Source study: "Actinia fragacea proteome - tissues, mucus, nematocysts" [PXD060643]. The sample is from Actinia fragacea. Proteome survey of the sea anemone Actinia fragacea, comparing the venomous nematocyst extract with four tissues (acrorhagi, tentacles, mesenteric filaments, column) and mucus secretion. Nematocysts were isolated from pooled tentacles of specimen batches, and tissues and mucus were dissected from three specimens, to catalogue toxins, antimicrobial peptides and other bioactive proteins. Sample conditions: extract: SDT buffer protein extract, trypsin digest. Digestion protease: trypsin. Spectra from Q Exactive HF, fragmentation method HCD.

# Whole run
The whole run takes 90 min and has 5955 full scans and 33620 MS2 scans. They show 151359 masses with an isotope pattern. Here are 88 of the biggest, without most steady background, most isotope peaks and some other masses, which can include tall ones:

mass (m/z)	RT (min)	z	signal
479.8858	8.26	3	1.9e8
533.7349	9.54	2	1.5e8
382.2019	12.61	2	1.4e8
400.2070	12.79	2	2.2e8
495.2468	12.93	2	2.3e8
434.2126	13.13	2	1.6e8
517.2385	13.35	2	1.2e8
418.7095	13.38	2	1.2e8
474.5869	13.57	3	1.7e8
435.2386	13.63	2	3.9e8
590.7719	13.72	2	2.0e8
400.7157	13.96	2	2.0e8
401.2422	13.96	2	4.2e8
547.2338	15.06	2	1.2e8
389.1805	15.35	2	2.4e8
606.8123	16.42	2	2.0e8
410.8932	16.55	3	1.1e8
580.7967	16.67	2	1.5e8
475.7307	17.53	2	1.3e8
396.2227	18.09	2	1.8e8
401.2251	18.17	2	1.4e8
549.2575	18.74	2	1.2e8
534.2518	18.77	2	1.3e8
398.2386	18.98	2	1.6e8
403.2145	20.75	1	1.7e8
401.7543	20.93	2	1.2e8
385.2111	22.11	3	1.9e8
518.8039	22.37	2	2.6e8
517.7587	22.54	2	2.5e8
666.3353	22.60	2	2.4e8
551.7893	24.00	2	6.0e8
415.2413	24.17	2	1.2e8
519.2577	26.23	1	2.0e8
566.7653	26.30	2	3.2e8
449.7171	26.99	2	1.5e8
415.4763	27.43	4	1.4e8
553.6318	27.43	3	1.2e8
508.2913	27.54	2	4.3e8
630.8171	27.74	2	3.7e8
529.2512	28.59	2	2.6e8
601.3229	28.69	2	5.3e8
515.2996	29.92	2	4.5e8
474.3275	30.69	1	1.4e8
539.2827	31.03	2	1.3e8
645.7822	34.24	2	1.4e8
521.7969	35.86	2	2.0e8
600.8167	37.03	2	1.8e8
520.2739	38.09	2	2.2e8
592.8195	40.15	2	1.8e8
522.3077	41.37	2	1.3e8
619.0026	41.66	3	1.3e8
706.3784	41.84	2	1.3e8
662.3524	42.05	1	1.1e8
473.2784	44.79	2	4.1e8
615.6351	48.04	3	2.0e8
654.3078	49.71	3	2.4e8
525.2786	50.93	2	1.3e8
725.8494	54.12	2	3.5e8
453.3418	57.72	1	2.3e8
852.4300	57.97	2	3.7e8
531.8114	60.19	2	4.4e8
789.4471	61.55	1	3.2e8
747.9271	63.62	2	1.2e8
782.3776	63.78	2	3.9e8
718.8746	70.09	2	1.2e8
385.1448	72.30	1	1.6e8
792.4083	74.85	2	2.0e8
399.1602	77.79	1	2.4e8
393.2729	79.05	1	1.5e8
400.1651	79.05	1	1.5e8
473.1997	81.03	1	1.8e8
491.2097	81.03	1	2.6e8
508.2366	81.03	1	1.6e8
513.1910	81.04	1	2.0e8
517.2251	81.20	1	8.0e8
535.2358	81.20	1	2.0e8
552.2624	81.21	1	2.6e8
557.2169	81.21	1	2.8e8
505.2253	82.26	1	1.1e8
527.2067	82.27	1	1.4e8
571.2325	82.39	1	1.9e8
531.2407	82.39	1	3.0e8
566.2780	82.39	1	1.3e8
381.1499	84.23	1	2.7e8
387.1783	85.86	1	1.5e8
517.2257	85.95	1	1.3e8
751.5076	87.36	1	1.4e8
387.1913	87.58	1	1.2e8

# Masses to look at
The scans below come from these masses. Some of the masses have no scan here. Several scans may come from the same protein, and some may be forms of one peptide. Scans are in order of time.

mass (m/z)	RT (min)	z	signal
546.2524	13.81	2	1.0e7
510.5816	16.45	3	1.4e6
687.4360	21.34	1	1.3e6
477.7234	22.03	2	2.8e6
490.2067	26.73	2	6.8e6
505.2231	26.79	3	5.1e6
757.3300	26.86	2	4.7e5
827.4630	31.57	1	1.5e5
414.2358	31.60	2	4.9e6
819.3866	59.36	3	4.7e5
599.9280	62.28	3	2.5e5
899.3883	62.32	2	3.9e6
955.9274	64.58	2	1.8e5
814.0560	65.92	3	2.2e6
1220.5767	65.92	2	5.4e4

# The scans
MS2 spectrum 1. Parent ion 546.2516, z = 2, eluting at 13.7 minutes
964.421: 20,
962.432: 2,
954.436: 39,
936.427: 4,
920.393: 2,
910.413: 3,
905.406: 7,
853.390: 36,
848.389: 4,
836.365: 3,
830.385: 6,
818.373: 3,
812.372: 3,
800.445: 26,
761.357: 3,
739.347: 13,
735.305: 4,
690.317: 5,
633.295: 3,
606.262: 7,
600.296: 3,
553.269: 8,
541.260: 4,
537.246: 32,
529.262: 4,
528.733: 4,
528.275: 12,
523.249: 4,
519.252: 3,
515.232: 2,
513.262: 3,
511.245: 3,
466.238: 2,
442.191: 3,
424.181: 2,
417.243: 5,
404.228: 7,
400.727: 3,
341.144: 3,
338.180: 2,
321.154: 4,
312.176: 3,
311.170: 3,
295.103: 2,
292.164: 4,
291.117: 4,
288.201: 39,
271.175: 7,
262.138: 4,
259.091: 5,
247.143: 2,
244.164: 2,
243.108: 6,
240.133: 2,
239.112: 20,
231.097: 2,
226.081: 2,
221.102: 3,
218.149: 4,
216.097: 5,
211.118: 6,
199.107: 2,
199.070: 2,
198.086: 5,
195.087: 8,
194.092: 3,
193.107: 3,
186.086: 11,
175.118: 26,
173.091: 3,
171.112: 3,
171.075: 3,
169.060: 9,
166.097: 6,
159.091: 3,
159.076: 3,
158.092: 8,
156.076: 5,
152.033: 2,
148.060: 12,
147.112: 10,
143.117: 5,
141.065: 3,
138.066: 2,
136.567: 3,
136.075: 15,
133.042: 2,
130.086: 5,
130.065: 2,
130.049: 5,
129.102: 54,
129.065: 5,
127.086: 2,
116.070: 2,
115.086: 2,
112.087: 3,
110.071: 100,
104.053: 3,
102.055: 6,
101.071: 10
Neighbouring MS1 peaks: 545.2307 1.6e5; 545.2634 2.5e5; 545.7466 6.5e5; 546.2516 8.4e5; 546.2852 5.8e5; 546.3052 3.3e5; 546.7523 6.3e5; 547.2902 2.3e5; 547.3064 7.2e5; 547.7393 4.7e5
Assignment: HTNWSQYR
Chance of being right: 0.99
From: Acidic mammalian chitinase-like (LOC116307680, A0A6P8J1N3, Actinia tenebrosa)
Interpreted peaks:
y1 175.118
y2 338.180
y3 466.238
y4 553.269
y5 739.347
y6 853.390
y7 954.436
b2 239.112
y1-17 158.092
y2-17 321.154
y6-17 836.365
y7-18 936.427
b2-18 221.102
a2 211.118
parent-18(2+) 537.246
internal TN-18 198.086
internal TN 216.097
imm Q 101.071
imm H 110.071
imm R-17 112.087
imm Y 136.075
imm W 159.091

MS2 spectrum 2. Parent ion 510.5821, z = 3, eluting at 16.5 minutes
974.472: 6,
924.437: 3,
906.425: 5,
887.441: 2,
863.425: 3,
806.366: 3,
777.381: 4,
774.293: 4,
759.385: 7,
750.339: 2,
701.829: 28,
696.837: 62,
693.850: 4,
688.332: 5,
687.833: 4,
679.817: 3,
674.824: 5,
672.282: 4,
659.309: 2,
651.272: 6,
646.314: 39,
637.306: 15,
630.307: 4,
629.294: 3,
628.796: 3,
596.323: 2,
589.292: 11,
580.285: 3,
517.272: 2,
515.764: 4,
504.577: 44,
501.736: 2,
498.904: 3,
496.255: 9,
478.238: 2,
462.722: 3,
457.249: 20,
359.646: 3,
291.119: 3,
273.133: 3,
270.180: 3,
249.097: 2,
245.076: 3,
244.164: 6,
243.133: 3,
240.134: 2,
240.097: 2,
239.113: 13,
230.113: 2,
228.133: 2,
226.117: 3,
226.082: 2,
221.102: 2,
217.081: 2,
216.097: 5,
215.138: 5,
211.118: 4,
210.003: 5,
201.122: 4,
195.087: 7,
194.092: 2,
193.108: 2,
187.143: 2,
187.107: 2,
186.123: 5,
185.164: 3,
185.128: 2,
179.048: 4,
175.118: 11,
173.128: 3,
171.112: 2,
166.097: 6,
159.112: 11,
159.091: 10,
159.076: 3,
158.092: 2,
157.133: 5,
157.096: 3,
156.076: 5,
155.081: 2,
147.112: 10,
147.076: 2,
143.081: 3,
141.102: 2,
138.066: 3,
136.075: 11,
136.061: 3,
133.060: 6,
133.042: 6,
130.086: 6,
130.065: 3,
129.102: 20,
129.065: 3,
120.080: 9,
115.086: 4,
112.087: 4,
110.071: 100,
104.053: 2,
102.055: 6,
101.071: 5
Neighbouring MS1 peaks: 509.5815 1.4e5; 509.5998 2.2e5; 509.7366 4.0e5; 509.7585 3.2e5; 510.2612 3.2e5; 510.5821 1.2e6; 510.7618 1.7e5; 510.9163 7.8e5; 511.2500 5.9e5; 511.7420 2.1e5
Assignment: HTNWSQYRPGAGR
Chance of being right: 0.99
From: Acidic mammalian chitinase-like (LOC116307680, A0A6P8J1N3, Actinia tenebrosa)
Interpreted peaks:
y1 175.118
y5 457.249
y9(2+) 496.255
y10(2+) 589.292
y11(2+) 646.314
y12(2+) 696.837
b2 239.113
y1-17 158.092
y6-17 596.323
y7-17 759.385
y8-17 887.441
y9-17 974.472
y10-18(2+) 580.285
y11-18(2+) 637.306
y12-18(2+) 687.833
b2-18 221.102
a2 211.118
parent-18(3+) 504.577
internal GA 129.065
internal PG 155.081
internal TN 216.097
internal PGA 226.117
imm Q 101.071
imm H 110.071
imm R-17 112.087
imm Y 136.075
imm W 159.091
y12-18(2+) M+1 688.332

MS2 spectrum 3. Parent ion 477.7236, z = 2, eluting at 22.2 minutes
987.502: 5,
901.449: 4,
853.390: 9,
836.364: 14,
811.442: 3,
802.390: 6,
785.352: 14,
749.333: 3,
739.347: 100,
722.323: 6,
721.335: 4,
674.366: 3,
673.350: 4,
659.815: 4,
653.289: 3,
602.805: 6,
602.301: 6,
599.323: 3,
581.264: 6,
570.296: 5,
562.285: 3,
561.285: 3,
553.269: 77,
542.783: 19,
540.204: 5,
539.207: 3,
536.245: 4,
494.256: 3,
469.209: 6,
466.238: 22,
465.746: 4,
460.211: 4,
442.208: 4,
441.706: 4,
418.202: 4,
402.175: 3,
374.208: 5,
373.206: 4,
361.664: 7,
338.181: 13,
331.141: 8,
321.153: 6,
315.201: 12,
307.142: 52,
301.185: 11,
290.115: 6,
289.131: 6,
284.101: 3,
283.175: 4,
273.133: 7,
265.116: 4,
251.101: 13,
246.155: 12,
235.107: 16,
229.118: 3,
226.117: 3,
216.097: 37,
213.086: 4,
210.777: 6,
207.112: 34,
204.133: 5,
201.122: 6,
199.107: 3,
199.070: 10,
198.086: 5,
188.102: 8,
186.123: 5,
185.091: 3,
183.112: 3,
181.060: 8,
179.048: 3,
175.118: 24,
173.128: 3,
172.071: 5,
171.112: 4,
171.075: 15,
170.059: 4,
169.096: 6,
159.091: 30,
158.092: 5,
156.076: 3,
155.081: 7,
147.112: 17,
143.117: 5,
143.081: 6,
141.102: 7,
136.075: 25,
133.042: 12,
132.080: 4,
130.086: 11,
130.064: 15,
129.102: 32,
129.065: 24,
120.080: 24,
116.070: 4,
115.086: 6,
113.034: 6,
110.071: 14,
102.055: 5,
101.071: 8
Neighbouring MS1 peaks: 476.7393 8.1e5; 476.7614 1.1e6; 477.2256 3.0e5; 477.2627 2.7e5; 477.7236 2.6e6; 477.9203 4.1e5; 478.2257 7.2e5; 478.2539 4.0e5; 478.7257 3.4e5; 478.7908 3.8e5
Compared with scan 1, this peptide measures about 137.06 Da lighter. Recurring here: that scan's y1, y2, y3, y4, y5 and y6.
Assignment: TNWSQYR
Chance of being right: 0.99
From: Acidic mammalian chitinase-like (LOC116307680, A0A6P8J1N3, Actinia tenebrosa)
Interpreted peaks:
y1 175.118
y2 338.181
y3 466.238
y4 553.269
y5 739.347
y6 853.390
b2 216.097
b3 402.175
y1-17 158.092
y2-17 321.153
y4-17 536.245
y5-18 721.335
y5-17 722.323
y5-17(2+) 361.664
y6-17 836.364
b2-18 198.086
b2-17 199.070
a2 188.102
parent-17(2+) 469.209
imm Q 101.071
imm Y 136.075
imm W 159.091

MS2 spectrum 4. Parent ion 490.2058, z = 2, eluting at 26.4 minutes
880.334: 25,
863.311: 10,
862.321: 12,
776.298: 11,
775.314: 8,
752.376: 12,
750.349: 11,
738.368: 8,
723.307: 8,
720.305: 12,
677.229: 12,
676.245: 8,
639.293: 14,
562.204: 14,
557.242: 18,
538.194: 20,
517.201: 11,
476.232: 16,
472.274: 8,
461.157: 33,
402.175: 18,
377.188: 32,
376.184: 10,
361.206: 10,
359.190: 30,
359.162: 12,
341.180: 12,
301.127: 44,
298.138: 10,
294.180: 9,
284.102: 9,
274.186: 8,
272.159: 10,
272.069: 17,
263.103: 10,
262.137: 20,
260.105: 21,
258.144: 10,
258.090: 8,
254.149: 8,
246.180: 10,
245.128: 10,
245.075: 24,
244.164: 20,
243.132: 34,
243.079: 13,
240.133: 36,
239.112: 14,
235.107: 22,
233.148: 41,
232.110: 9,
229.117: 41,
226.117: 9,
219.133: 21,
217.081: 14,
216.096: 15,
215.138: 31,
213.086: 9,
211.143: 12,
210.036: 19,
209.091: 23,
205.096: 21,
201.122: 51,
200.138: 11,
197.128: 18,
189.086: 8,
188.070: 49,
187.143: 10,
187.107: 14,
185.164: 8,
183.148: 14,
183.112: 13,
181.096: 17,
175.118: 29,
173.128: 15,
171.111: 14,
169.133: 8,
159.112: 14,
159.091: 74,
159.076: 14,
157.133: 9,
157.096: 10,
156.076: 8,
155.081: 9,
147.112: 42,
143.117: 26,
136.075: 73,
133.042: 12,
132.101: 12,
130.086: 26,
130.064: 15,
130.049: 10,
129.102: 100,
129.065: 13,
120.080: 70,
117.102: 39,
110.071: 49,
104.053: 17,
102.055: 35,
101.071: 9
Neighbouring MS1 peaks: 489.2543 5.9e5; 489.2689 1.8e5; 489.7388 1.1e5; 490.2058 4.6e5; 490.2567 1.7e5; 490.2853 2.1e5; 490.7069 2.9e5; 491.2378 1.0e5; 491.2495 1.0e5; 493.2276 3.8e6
Assignment: VC[Carbamidomethyl]YHTNW
Chance of being right: 0.60
From: Acidic mammalian chitinase-like (LOC116307680, A0A6P8J1N3, Actinia tenebrosa), if the peptide is right
Interpreted peaks:
y1 205.096
y4 557.242
y5 720.305
y6 880.334
b2 260.105
b6 775.314
y2-18 301.127
y3-18 402.175
y6-18 862.321
y6-17 863.311
a2 232.110
imm H 110.071
imm C(cam) 133.042
imm Y 136.075
imm W 159.091

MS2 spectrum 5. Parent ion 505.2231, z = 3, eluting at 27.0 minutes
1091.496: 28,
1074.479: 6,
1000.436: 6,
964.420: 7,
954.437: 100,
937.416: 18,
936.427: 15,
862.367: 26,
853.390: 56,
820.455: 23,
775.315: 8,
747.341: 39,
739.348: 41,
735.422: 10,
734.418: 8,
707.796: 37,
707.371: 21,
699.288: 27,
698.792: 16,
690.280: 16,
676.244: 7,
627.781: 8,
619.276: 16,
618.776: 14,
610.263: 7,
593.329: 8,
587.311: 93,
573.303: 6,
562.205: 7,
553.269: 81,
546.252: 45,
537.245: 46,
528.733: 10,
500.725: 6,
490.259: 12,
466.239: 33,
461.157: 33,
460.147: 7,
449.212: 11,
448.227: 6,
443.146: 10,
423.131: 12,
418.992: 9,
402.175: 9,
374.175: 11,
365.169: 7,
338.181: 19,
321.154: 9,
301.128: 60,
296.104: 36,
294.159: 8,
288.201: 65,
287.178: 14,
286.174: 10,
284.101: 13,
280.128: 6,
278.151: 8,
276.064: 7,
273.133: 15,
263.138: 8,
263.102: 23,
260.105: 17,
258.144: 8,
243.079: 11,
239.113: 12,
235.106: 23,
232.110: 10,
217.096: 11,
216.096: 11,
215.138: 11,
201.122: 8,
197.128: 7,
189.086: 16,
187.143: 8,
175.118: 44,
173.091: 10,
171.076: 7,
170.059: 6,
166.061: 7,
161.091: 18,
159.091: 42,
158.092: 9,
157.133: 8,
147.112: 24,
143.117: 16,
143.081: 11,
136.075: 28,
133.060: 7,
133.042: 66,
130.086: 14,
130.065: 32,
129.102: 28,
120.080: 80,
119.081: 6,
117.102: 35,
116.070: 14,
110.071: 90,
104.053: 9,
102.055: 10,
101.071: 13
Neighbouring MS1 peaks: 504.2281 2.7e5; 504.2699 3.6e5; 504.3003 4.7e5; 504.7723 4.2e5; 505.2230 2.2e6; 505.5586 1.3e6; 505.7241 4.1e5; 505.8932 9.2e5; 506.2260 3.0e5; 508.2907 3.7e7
Compared with scan 1, this peptide measures about 422.16 Da heavier. The peaks in common include that scan's y1, y2, y3, y4, y5, y6 and y7.
Assignment: VC[Carbamidomethyl]YHTNWSQYR
Chance of being right: 0.99
From: Acidic mammalian chitinase-like (LOC116307680, A0A6P8J1N3, Actinia tenebrosa)
Interpreted peaks:
y1 175.118
y2 338.181
y3 466.239
y4 553.269
y5 739.348
y6 853.390
y7 954.437
y8 1091.496
y8(2+) 546.252
y9(2+) 627.781
y10(2+) 707.796
b2 260.105
b6 775.315
y1-17 158.092
y2-17 321.154
y3-18 448.227
y3-17 449.212
y7-18 936.427
y7-17 937.416
y8-17 1074.479
y8-18(2+) 537.245
y9-18(2+) 618.776
y9-17(2+) 619.276
y10-18(2+) 698.792
y10-17(2+) 699.288
a2 232.110
internal TN 216.096
internal HT 239.113
internal YH-28 273.133
internal YH 301.128
internal YHT 402.175
internal C[Carbamidomethyl]YH 461.157
internal C[Carbamidomethyl]YHT 562.205
imm Q 101.071
imm H 110.071
imm C(cam) 133.042
imm Y 136.075
imm W 159.091

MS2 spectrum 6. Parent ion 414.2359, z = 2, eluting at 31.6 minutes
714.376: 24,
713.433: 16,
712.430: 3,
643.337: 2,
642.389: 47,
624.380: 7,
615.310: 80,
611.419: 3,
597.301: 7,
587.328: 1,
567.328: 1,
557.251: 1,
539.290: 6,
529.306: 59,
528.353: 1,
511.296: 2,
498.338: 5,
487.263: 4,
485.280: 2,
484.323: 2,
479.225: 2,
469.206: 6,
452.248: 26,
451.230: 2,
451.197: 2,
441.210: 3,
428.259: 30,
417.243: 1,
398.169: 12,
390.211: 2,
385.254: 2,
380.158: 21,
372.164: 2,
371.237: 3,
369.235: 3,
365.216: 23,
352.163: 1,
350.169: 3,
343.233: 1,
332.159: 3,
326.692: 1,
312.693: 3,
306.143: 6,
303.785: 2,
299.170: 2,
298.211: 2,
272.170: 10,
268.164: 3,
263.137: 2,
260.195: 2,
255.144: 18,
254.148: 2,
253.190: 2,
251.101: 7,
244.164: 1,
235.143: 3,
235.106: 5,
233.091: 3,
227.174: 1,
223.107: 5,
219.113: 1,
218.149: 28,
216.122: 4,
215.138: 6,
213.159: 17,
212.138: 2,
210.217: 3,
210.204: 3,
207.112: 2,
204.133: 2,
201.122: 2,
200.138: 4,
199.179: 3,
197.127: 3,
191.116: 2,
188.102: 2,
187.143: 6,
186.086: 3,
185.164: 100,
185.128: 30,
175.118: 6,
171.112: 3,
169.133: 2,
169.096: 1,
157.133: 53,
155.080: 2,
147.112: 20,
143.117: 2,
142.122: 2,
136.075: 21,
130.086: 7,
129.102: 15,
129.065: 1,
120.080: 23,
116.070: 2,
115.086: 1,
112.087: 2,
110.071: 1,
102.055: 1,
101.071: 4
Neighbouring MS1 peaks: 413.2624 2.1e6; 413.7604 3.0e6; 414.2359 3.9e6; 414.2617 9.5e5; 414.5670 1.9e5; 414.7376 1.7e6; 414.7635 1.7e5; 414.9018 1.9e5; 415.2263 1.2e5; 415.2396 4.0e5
Assignment: LVYSFAK
Chance of being right: 0.99
From: Acidic mammalian chitinase-like (LOC116307680, A0A6P8J1N3, Actinia tenebrosa)
Interpreted peaks:
y1 147.112
y2 218.149
y3 365.216
y4 452.248
y5 615.310
y6 714.376
b2 213.159
y1-18 129.102
y1-17 130.086
y2-18 200.138
y2-17 201.122
y5-18 597.301
a2 185.164
internal FA-28 191.116
internal SF-28 207.112
internal FA 219.113
internal YS-28 223.107
internal YS-18 233.091
internal SF 235.106
internal VY-28 235.143
internal YS 251.101
internal VY 263.137
internal SFA 306.143
internal VYS-18 332.159
internal VYS 350.169
internal YSF-18 380.158
internal YSF 398.169
internal YSFA 469.206
imm F 120.080
imm Y 136.075

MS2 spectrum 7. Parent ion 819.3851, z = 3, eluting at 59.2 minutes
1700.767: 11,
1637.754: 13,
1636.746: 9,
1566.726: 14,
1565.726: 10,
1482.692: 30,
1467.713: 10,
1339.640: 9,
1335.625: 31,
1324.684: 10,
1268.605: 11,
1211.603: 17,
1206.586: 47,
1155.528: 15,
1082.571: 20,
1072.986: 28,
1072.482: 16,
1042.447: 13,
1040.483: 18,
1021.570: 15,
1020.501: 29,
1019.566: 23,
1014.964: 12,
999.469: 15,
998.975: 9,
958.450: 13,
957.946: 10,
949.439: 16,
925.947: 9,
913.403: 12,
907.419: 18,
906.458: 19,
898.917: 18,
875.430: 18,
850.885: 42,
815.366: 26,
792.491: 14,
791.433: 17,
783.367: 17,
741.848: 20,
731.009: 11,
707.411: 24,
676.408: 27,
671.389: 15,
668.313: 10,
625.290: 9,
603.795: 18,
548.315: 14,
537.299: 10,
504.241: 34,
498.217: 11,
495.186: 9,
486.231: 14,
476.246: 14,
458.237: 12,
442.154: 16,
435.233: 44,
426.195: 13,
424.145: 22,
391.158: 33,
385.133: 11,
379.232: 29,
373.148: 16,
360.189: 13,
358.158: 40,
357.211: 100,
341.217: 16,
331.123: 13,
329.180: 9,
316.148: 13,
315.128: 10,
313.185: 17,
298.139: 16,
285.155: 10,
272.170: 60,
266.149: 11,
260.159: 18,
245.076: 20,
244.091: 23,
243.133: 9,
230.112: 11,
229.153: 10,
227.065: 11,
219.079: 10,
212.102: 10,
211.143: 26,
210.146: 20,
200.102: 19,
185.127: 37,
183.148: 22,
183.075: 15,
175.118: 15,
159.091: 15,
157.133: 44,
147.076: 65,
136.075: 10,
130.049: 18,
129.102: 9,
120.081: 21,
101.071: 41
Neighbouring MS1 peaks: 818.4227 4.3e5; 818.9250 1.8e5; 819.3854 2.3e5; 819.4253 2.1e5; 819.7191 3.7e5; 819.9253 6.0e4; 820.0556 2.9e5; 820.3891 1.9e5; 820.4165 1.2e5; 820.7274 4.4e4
Assignment: IAQDNTLAM[Oxidation]FEWNDDKLYPR
Chance of being right: 0.99
From: Acidic mammalian chitinase-like (LOC116307680, A0A6P8J1N3, Actinia tenebrosa)
Interpreted peaks:
y1 175.118
y2 272.170
y3 435.233
y4 548.315
y5 676.408
y6 791.433
y7 906.458
y8 1020.501
y9 1206.586
y9(2+) 603.795
y10 1335.625
y10(2+) 668.313
y11 1482.692
y11(2+) 741.848
y12(2+) 815.366
y13 1700.767
y13(2+) 850.885
y14(2+) 907.419
y15(2+) 957.946
y16(2+) 1014.964
y17(2+) 1072.482
b2 185.127
b3 313.185
y4-17(2+) 266.149
y12-64 1565.726
y12-64(2+) 783.367
y14-64(2+) 875.430
y14-17(2+) 898.917
y15-64(2+) 925.947
y15-17(2+) 949.439
y17-64(2+) 1040.483
b6-18 625.290
a2 157.133
internal AQD 315.128
internal NTL 329.180
internal DNT 331.123
internal DKL 357.211
internal AM[Oxidation]FE 495.186
imm Q 101.071
imm F 120.081
imm Y 136.075
imm W 159.091
y15(2+) M+1 958.450
y17(2+) M+1 1072.986
y12-64 M+1 1566.726

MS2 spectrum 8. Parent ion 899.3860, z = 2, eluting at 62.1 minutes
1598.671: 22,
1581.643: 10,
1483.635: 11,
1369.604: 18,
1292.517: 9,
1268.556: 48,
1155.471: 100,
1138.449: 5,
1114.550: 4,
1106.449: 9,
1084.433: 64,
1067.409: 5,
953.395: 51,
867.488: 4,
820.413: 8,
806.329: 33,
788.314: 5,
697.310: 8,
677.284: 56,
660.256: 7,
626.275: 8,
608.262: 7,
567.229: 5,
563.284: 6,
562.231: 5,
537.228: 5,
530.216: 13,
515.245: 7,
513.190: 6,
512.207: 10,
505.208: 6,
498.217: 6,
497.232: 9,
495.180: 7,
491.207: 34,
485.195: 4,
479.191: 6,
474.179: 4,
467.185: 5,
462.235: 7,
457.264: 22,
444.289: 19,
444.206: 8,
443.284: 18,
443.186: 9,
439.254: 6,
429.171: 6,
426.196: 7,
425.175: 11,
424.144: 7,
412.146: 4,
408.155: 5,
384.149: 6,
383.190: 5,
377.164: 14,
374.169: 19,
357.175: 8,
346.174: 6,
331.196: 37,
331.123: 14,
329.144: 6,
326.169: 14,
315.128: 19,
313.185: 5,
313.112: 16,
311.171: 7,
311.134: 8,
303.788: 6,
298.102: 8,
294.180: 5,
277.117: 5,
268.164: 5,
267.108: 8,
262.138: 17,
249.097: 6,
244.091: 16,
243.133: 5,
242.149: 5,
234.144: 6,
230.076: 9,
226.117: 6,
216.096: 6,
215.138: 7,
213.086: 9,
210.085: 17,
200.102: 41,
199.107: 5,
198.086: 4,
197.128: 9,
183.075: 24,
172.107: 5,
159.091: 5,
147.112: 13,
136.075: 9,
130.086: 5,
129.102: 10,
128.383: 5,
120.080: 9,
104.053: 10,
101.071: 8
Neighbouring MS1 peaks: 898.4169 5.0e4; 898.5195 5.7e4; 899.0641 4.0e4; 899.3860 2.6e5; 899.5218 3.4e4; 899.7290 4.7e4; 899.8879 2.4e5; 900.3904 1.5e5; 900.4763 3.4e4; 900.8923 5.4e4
Assignment: AQDNTLAMFEWNDDK
Chance of being right: 0.99
From: Acidic mammalian chitinase-like (LOC116307680, A0A6P8J1N3, Actinia tenebrosa)
Interpreted peaks:
y1 147.112
y2 262.138
y3 377.164
y4 491.207
y5 677.284
y6 806.329
y7 953.395
y8 1084.433
y9 1155.471
y10 1268.556
y11 1369.604
y12 1483.635
y13 1598.671
b2 200.102
b3 315.128
b4 429.171
b5 530.216
y1-18 129.102
y1-17 130.086
y4-17 474.179
y5-17 660.256
y6-18 788.314
y8-17 1067.409
y9-17 1138.449
y13-17 1581.643
b2-17 183.075
b3-17 298.102
b4-17 412.146
b5-18 512.207
b5-17 513.190
b6-17 626.275
b7-17 697.310
a2 172.107
internal TL-18 197.128
internal NT-18 198.086
internal TL 215.138
internal NT 216.096
internal DN 230.076
internal QD 244.091
internal FE 277.117
internal DNT-18 313.112
internal DNT 331.123
internal MFE 408.155
internal DNTL 444.206
internal AMFE 479.191
imm Q 101.071
imm M 104.053
imm F 120.080
imm W 159.091

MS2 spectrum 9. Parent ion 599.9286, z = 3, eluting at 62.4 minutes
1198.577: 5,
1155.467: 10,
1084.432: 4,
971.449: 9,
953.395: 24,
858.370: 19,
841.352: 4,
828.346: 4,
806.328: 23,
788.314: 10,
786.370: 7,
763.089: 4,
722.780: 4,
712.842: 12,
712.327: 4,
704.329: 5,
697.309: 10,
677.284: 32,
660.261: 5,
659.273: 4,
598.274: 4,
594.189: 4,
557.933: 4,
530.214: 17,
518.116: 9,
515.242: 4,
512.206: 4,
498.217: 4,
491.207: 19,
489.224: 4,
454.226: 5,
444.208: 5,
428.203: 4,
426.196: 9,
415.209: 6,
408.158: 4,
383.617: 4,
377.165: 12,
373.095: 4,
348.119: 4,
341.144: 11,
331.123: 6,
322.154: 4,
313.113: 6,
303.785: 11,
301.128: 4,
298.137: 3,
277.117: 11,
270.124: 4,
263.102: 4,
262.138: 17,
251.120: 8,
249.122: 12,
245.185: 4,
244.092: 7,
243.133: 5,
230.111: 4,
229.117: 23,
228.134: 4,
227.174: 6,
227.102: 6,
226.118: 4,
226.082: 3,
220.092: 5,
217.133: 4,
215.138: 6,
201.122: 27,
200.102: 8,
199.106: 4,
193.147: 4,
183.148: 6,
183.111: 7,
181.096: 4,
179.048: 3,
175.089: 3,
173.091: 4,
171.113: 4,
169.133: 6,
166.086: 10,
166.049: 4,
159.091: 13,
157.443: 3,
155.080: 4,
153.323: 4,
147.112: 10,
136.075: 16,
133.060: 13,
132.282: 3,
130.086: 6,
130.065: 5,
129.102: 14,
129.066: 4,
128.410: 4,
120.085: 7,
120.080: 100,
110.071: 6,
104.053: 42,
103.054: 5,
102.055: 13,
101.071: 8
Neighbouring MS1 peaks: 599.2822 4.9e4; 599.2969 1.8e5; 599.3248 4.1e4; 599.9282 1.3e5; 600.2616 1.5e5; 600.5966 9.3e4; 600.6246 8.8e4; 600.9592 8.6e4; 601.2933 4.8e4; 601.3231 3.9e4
The same neutral mass as scan 8, in a different charge state and at about the same time. Shared peaks include that scan's y2, y3, y4, y5, y6, y7, y8 and y9.
Assignment: AQDNTLAMFEWNDDK
Chance of being right: 0.99
From: Acidic mammalian chitinase-like (LOC116307680, A0A6P8J1N3, Actinia tenebrosa)
Interpreted peaks:
y1 147.112
y2 262.138
y3 377.165
y4 491.207
y5 677.284
y6 806.328
y7 953.395
y8 1084.432
y9 1155.467
b2 200.102
b5 530.214
y1-18 129.102
y1-17 130.086
y5-18 659.273
y5-17 660.261
y6-18 788.314
b5-18 512.206
b7-17 697.309
b8-17 828.346
internal TL 215.138
internal QD 244.092
internal FE-28 249.122
internal FE 277.117
internal WN 301.128
internal DNT-18 313.113
internal DNT 331.123
internal MFE 408.158
internal DNTL 444.208
imm Q 101.071
imm E 102.055
imm M 104.053
imm F 120.080
imm W 159.091

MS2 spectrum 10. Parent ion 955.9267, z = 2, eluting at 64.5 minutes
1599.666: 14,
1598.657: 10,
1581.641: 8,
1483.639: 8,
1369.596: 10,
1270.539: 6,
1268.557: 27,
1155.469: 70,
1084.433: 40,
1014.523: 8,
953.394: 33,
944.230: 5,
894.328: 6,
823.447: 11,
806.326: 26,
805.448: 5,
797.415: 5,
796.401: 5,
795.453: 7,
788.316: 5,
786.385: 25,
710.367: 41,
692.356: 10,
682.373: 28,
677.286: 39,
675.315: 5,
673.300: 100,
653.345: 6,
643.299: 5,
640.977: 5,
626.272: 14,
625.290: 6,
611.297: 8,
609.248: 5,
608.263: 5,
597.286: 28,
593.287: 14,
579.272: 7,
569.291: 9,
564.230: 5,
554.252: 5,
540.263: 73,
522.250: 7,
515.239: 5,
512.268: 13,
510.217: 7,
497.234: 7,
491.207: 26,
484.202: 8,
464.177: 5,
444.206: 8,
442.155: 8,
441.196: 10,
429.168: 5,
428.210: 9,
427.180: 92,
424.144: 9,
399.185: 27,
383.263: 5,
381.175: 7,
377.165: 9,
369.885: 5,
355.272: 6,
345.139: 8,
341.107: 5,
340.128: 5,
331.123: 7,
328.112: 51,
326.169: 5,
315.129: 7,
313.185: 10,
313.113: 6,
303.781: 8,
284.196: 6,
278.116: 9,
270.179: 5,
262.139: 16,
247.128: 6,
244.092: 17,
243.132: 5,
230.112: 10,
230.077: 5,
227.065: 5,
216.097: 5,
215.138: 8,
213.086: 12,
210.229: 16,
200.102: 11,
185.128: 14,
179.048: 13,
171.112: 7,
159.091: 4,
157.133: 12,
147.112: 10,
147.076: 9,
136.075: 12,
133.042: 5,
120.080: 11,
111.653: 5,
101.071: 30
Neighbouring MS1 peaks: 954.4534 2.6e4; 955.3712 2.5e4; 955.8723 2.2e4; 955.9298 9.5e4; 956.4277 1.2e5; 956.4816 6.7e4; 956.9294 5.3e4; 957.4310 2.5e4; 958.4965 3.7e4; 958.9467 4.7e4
Compared with scan 9, the neutral mass is about 113.07 Da heavier. Recurring here: scan 9's y2, y3, y4, y5, y6, y7, y8 and y9. Moved by the same mass: that scan's b2 to 313.185 (b3 here), b5 to 643.299 (b6 here).
Assignment: IAQDNTLAMFEWNDDK
Chance of being right: 0.99
From: Acidic mammalian chitinase-like (LOC116307680, A0A6P8J1N3, Actinia tenebrosa)
Interpreted peaks:
y1 147.112
y2 262.139
y3 377.165
y4 491.207
y5 677.286
y6 806.326
y7 953.394
y8 1084.433
y9 1155.469
y10 1268.557
y11 1369.596
y12 1483.639
y13 1598.657
b2 185.128
b3 313.185
b4 428.210
b6 643.299
y6-18 788.316
y13-17 1581.641
b6-18 625.290
b6-17 626.272
a2 157.133
internal DNT-18 313.113
internal AQD 315.129
internal DNT 331.123
internal AQDN 429.168
internal DNTL 444.206
imm Q 101.071
imm F 120.080
imm W 159.091
y13 M+1 1599.666

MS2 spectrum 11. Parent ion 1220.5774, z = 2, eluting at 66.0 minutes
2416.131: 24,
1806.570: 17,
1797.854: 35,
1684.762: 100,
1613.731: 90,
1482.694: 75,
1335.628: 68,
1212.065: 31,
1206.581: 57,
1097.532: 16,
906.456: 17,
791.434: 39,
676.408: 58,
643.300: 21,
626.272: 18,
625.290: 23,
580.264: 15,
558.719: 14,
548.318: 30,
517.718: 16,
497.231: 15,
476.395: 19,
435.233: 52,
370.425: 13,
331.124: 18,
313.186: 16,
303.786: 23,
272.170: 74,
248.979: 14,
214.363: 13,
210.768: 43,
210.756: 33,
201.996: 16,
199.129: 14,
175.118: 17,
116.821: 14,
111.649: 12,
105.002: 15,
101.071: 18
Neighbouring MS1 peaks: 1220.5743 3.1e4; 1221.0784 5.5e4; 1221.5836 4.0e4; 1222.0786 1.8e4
Against scan 7, the neutral mass is about 15.99 Da lighter. Recurring here: that scan's y3, y4, y5, y6, y7, y9, y10 and y11. Shifted by that mass: that scan's y13 to 1684.762.
Assignment: IAQDNTLAMFEWNDDKLYPR
Chance of being right: 0.99
From: Acidic mammalian chitinase-like (LOC116307680, A0A6P8J1N3, Actinia tenebrosa)
Interpreted peaks:
y1 175.118
y2 272.170
y3 435.233
y4 548.318
y5 676.408
y6 791.434
y7 906.456
y9 1206.581
y10 1335.628
y11 1482.694
y12 1613.731
y13 1684.762
y14 1797.854
b3 313.186
b6 643.300
b6-18 625.290
b6-17 626.272
parent-17(2+) 1212.065
internal DNT 331.124
imm Q 101.071

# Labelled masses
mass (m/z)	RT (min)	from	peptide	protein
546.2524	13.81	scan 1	HTNWSQYR	Acidic mammalian chitinase-like (A0A6P8J1N3)
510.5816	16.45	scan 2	HTNWSQYRPGAGR	Acidic mammalian chitinase-like (A0A6P8J1N3)
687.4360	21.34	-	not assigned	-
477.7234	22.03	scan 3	TNWSQYR	Acidic mammalian chitinase-like (A0A6P8J1N3)
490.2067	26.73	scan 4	VC[Carbamidomethyl]YHTNW (uncertain)	Acidic mammalian chitinase-like (A0A6P8J1N3), if the peptide is right
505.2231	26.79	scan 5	VC[Carbamidomethyl]YHTNWSQYR	Acidic mammalian chitinase-like (A0A6P8J1N3)
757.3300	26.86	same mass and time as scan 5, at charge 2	VC[Carbamidomethyl]YHTNWSQYR	Acidic mammalian chitinase-like (A0A6P8J1N3)
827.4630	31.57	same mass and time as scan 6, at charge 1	LVYSFAK	Acidic mammalian chitinase-like (A0A6P8J1N3)
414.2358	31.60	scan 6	LVYSFAK	Acidic mammalian chitinase-like (A0A6P8J1N3)
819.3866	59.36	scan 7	IAQDNTLAM[Oxidation]FEWNDDKLYPR	Acidic mammalian chitinase-like (A0A6P8J1N3)
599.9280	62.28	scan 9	AQDNTLAMFEWNDDK	Acidic mammalian chitinase-like (A0A6P8J1N3)
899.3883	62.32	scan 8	AQDNTLAMFEWNDDK	Acidic mammalian chitinase-like (A0A6P8J1N3)
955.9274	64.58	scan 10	IAQDNTLAMFEWNDDK	Acidic mammalian chitinase-like (A0A6P8J1N3)
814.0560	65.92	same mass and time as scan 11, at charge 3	IAQDNTLAMFEWNDDKLYPR	Acidic mammalian chitinase-like (A0A6P8J1N3)
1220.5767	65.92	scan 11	IAQDNTLAMFEWNDDKLYPR	Acidic mammalian chitinase-like (A0A6P8J1N3)

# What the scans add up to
- Scans 1, 2, 3, 5, 6, 7, 8, 9, 10 and 11: 8 peptides of Acidic mammalian chitinase-like (LOC116307680, A0A6P8J1N3, Actinia tenebrosa). These scans cover residues 22-37 and 51-77 of its 453 residues. Scan 4 may belong here too.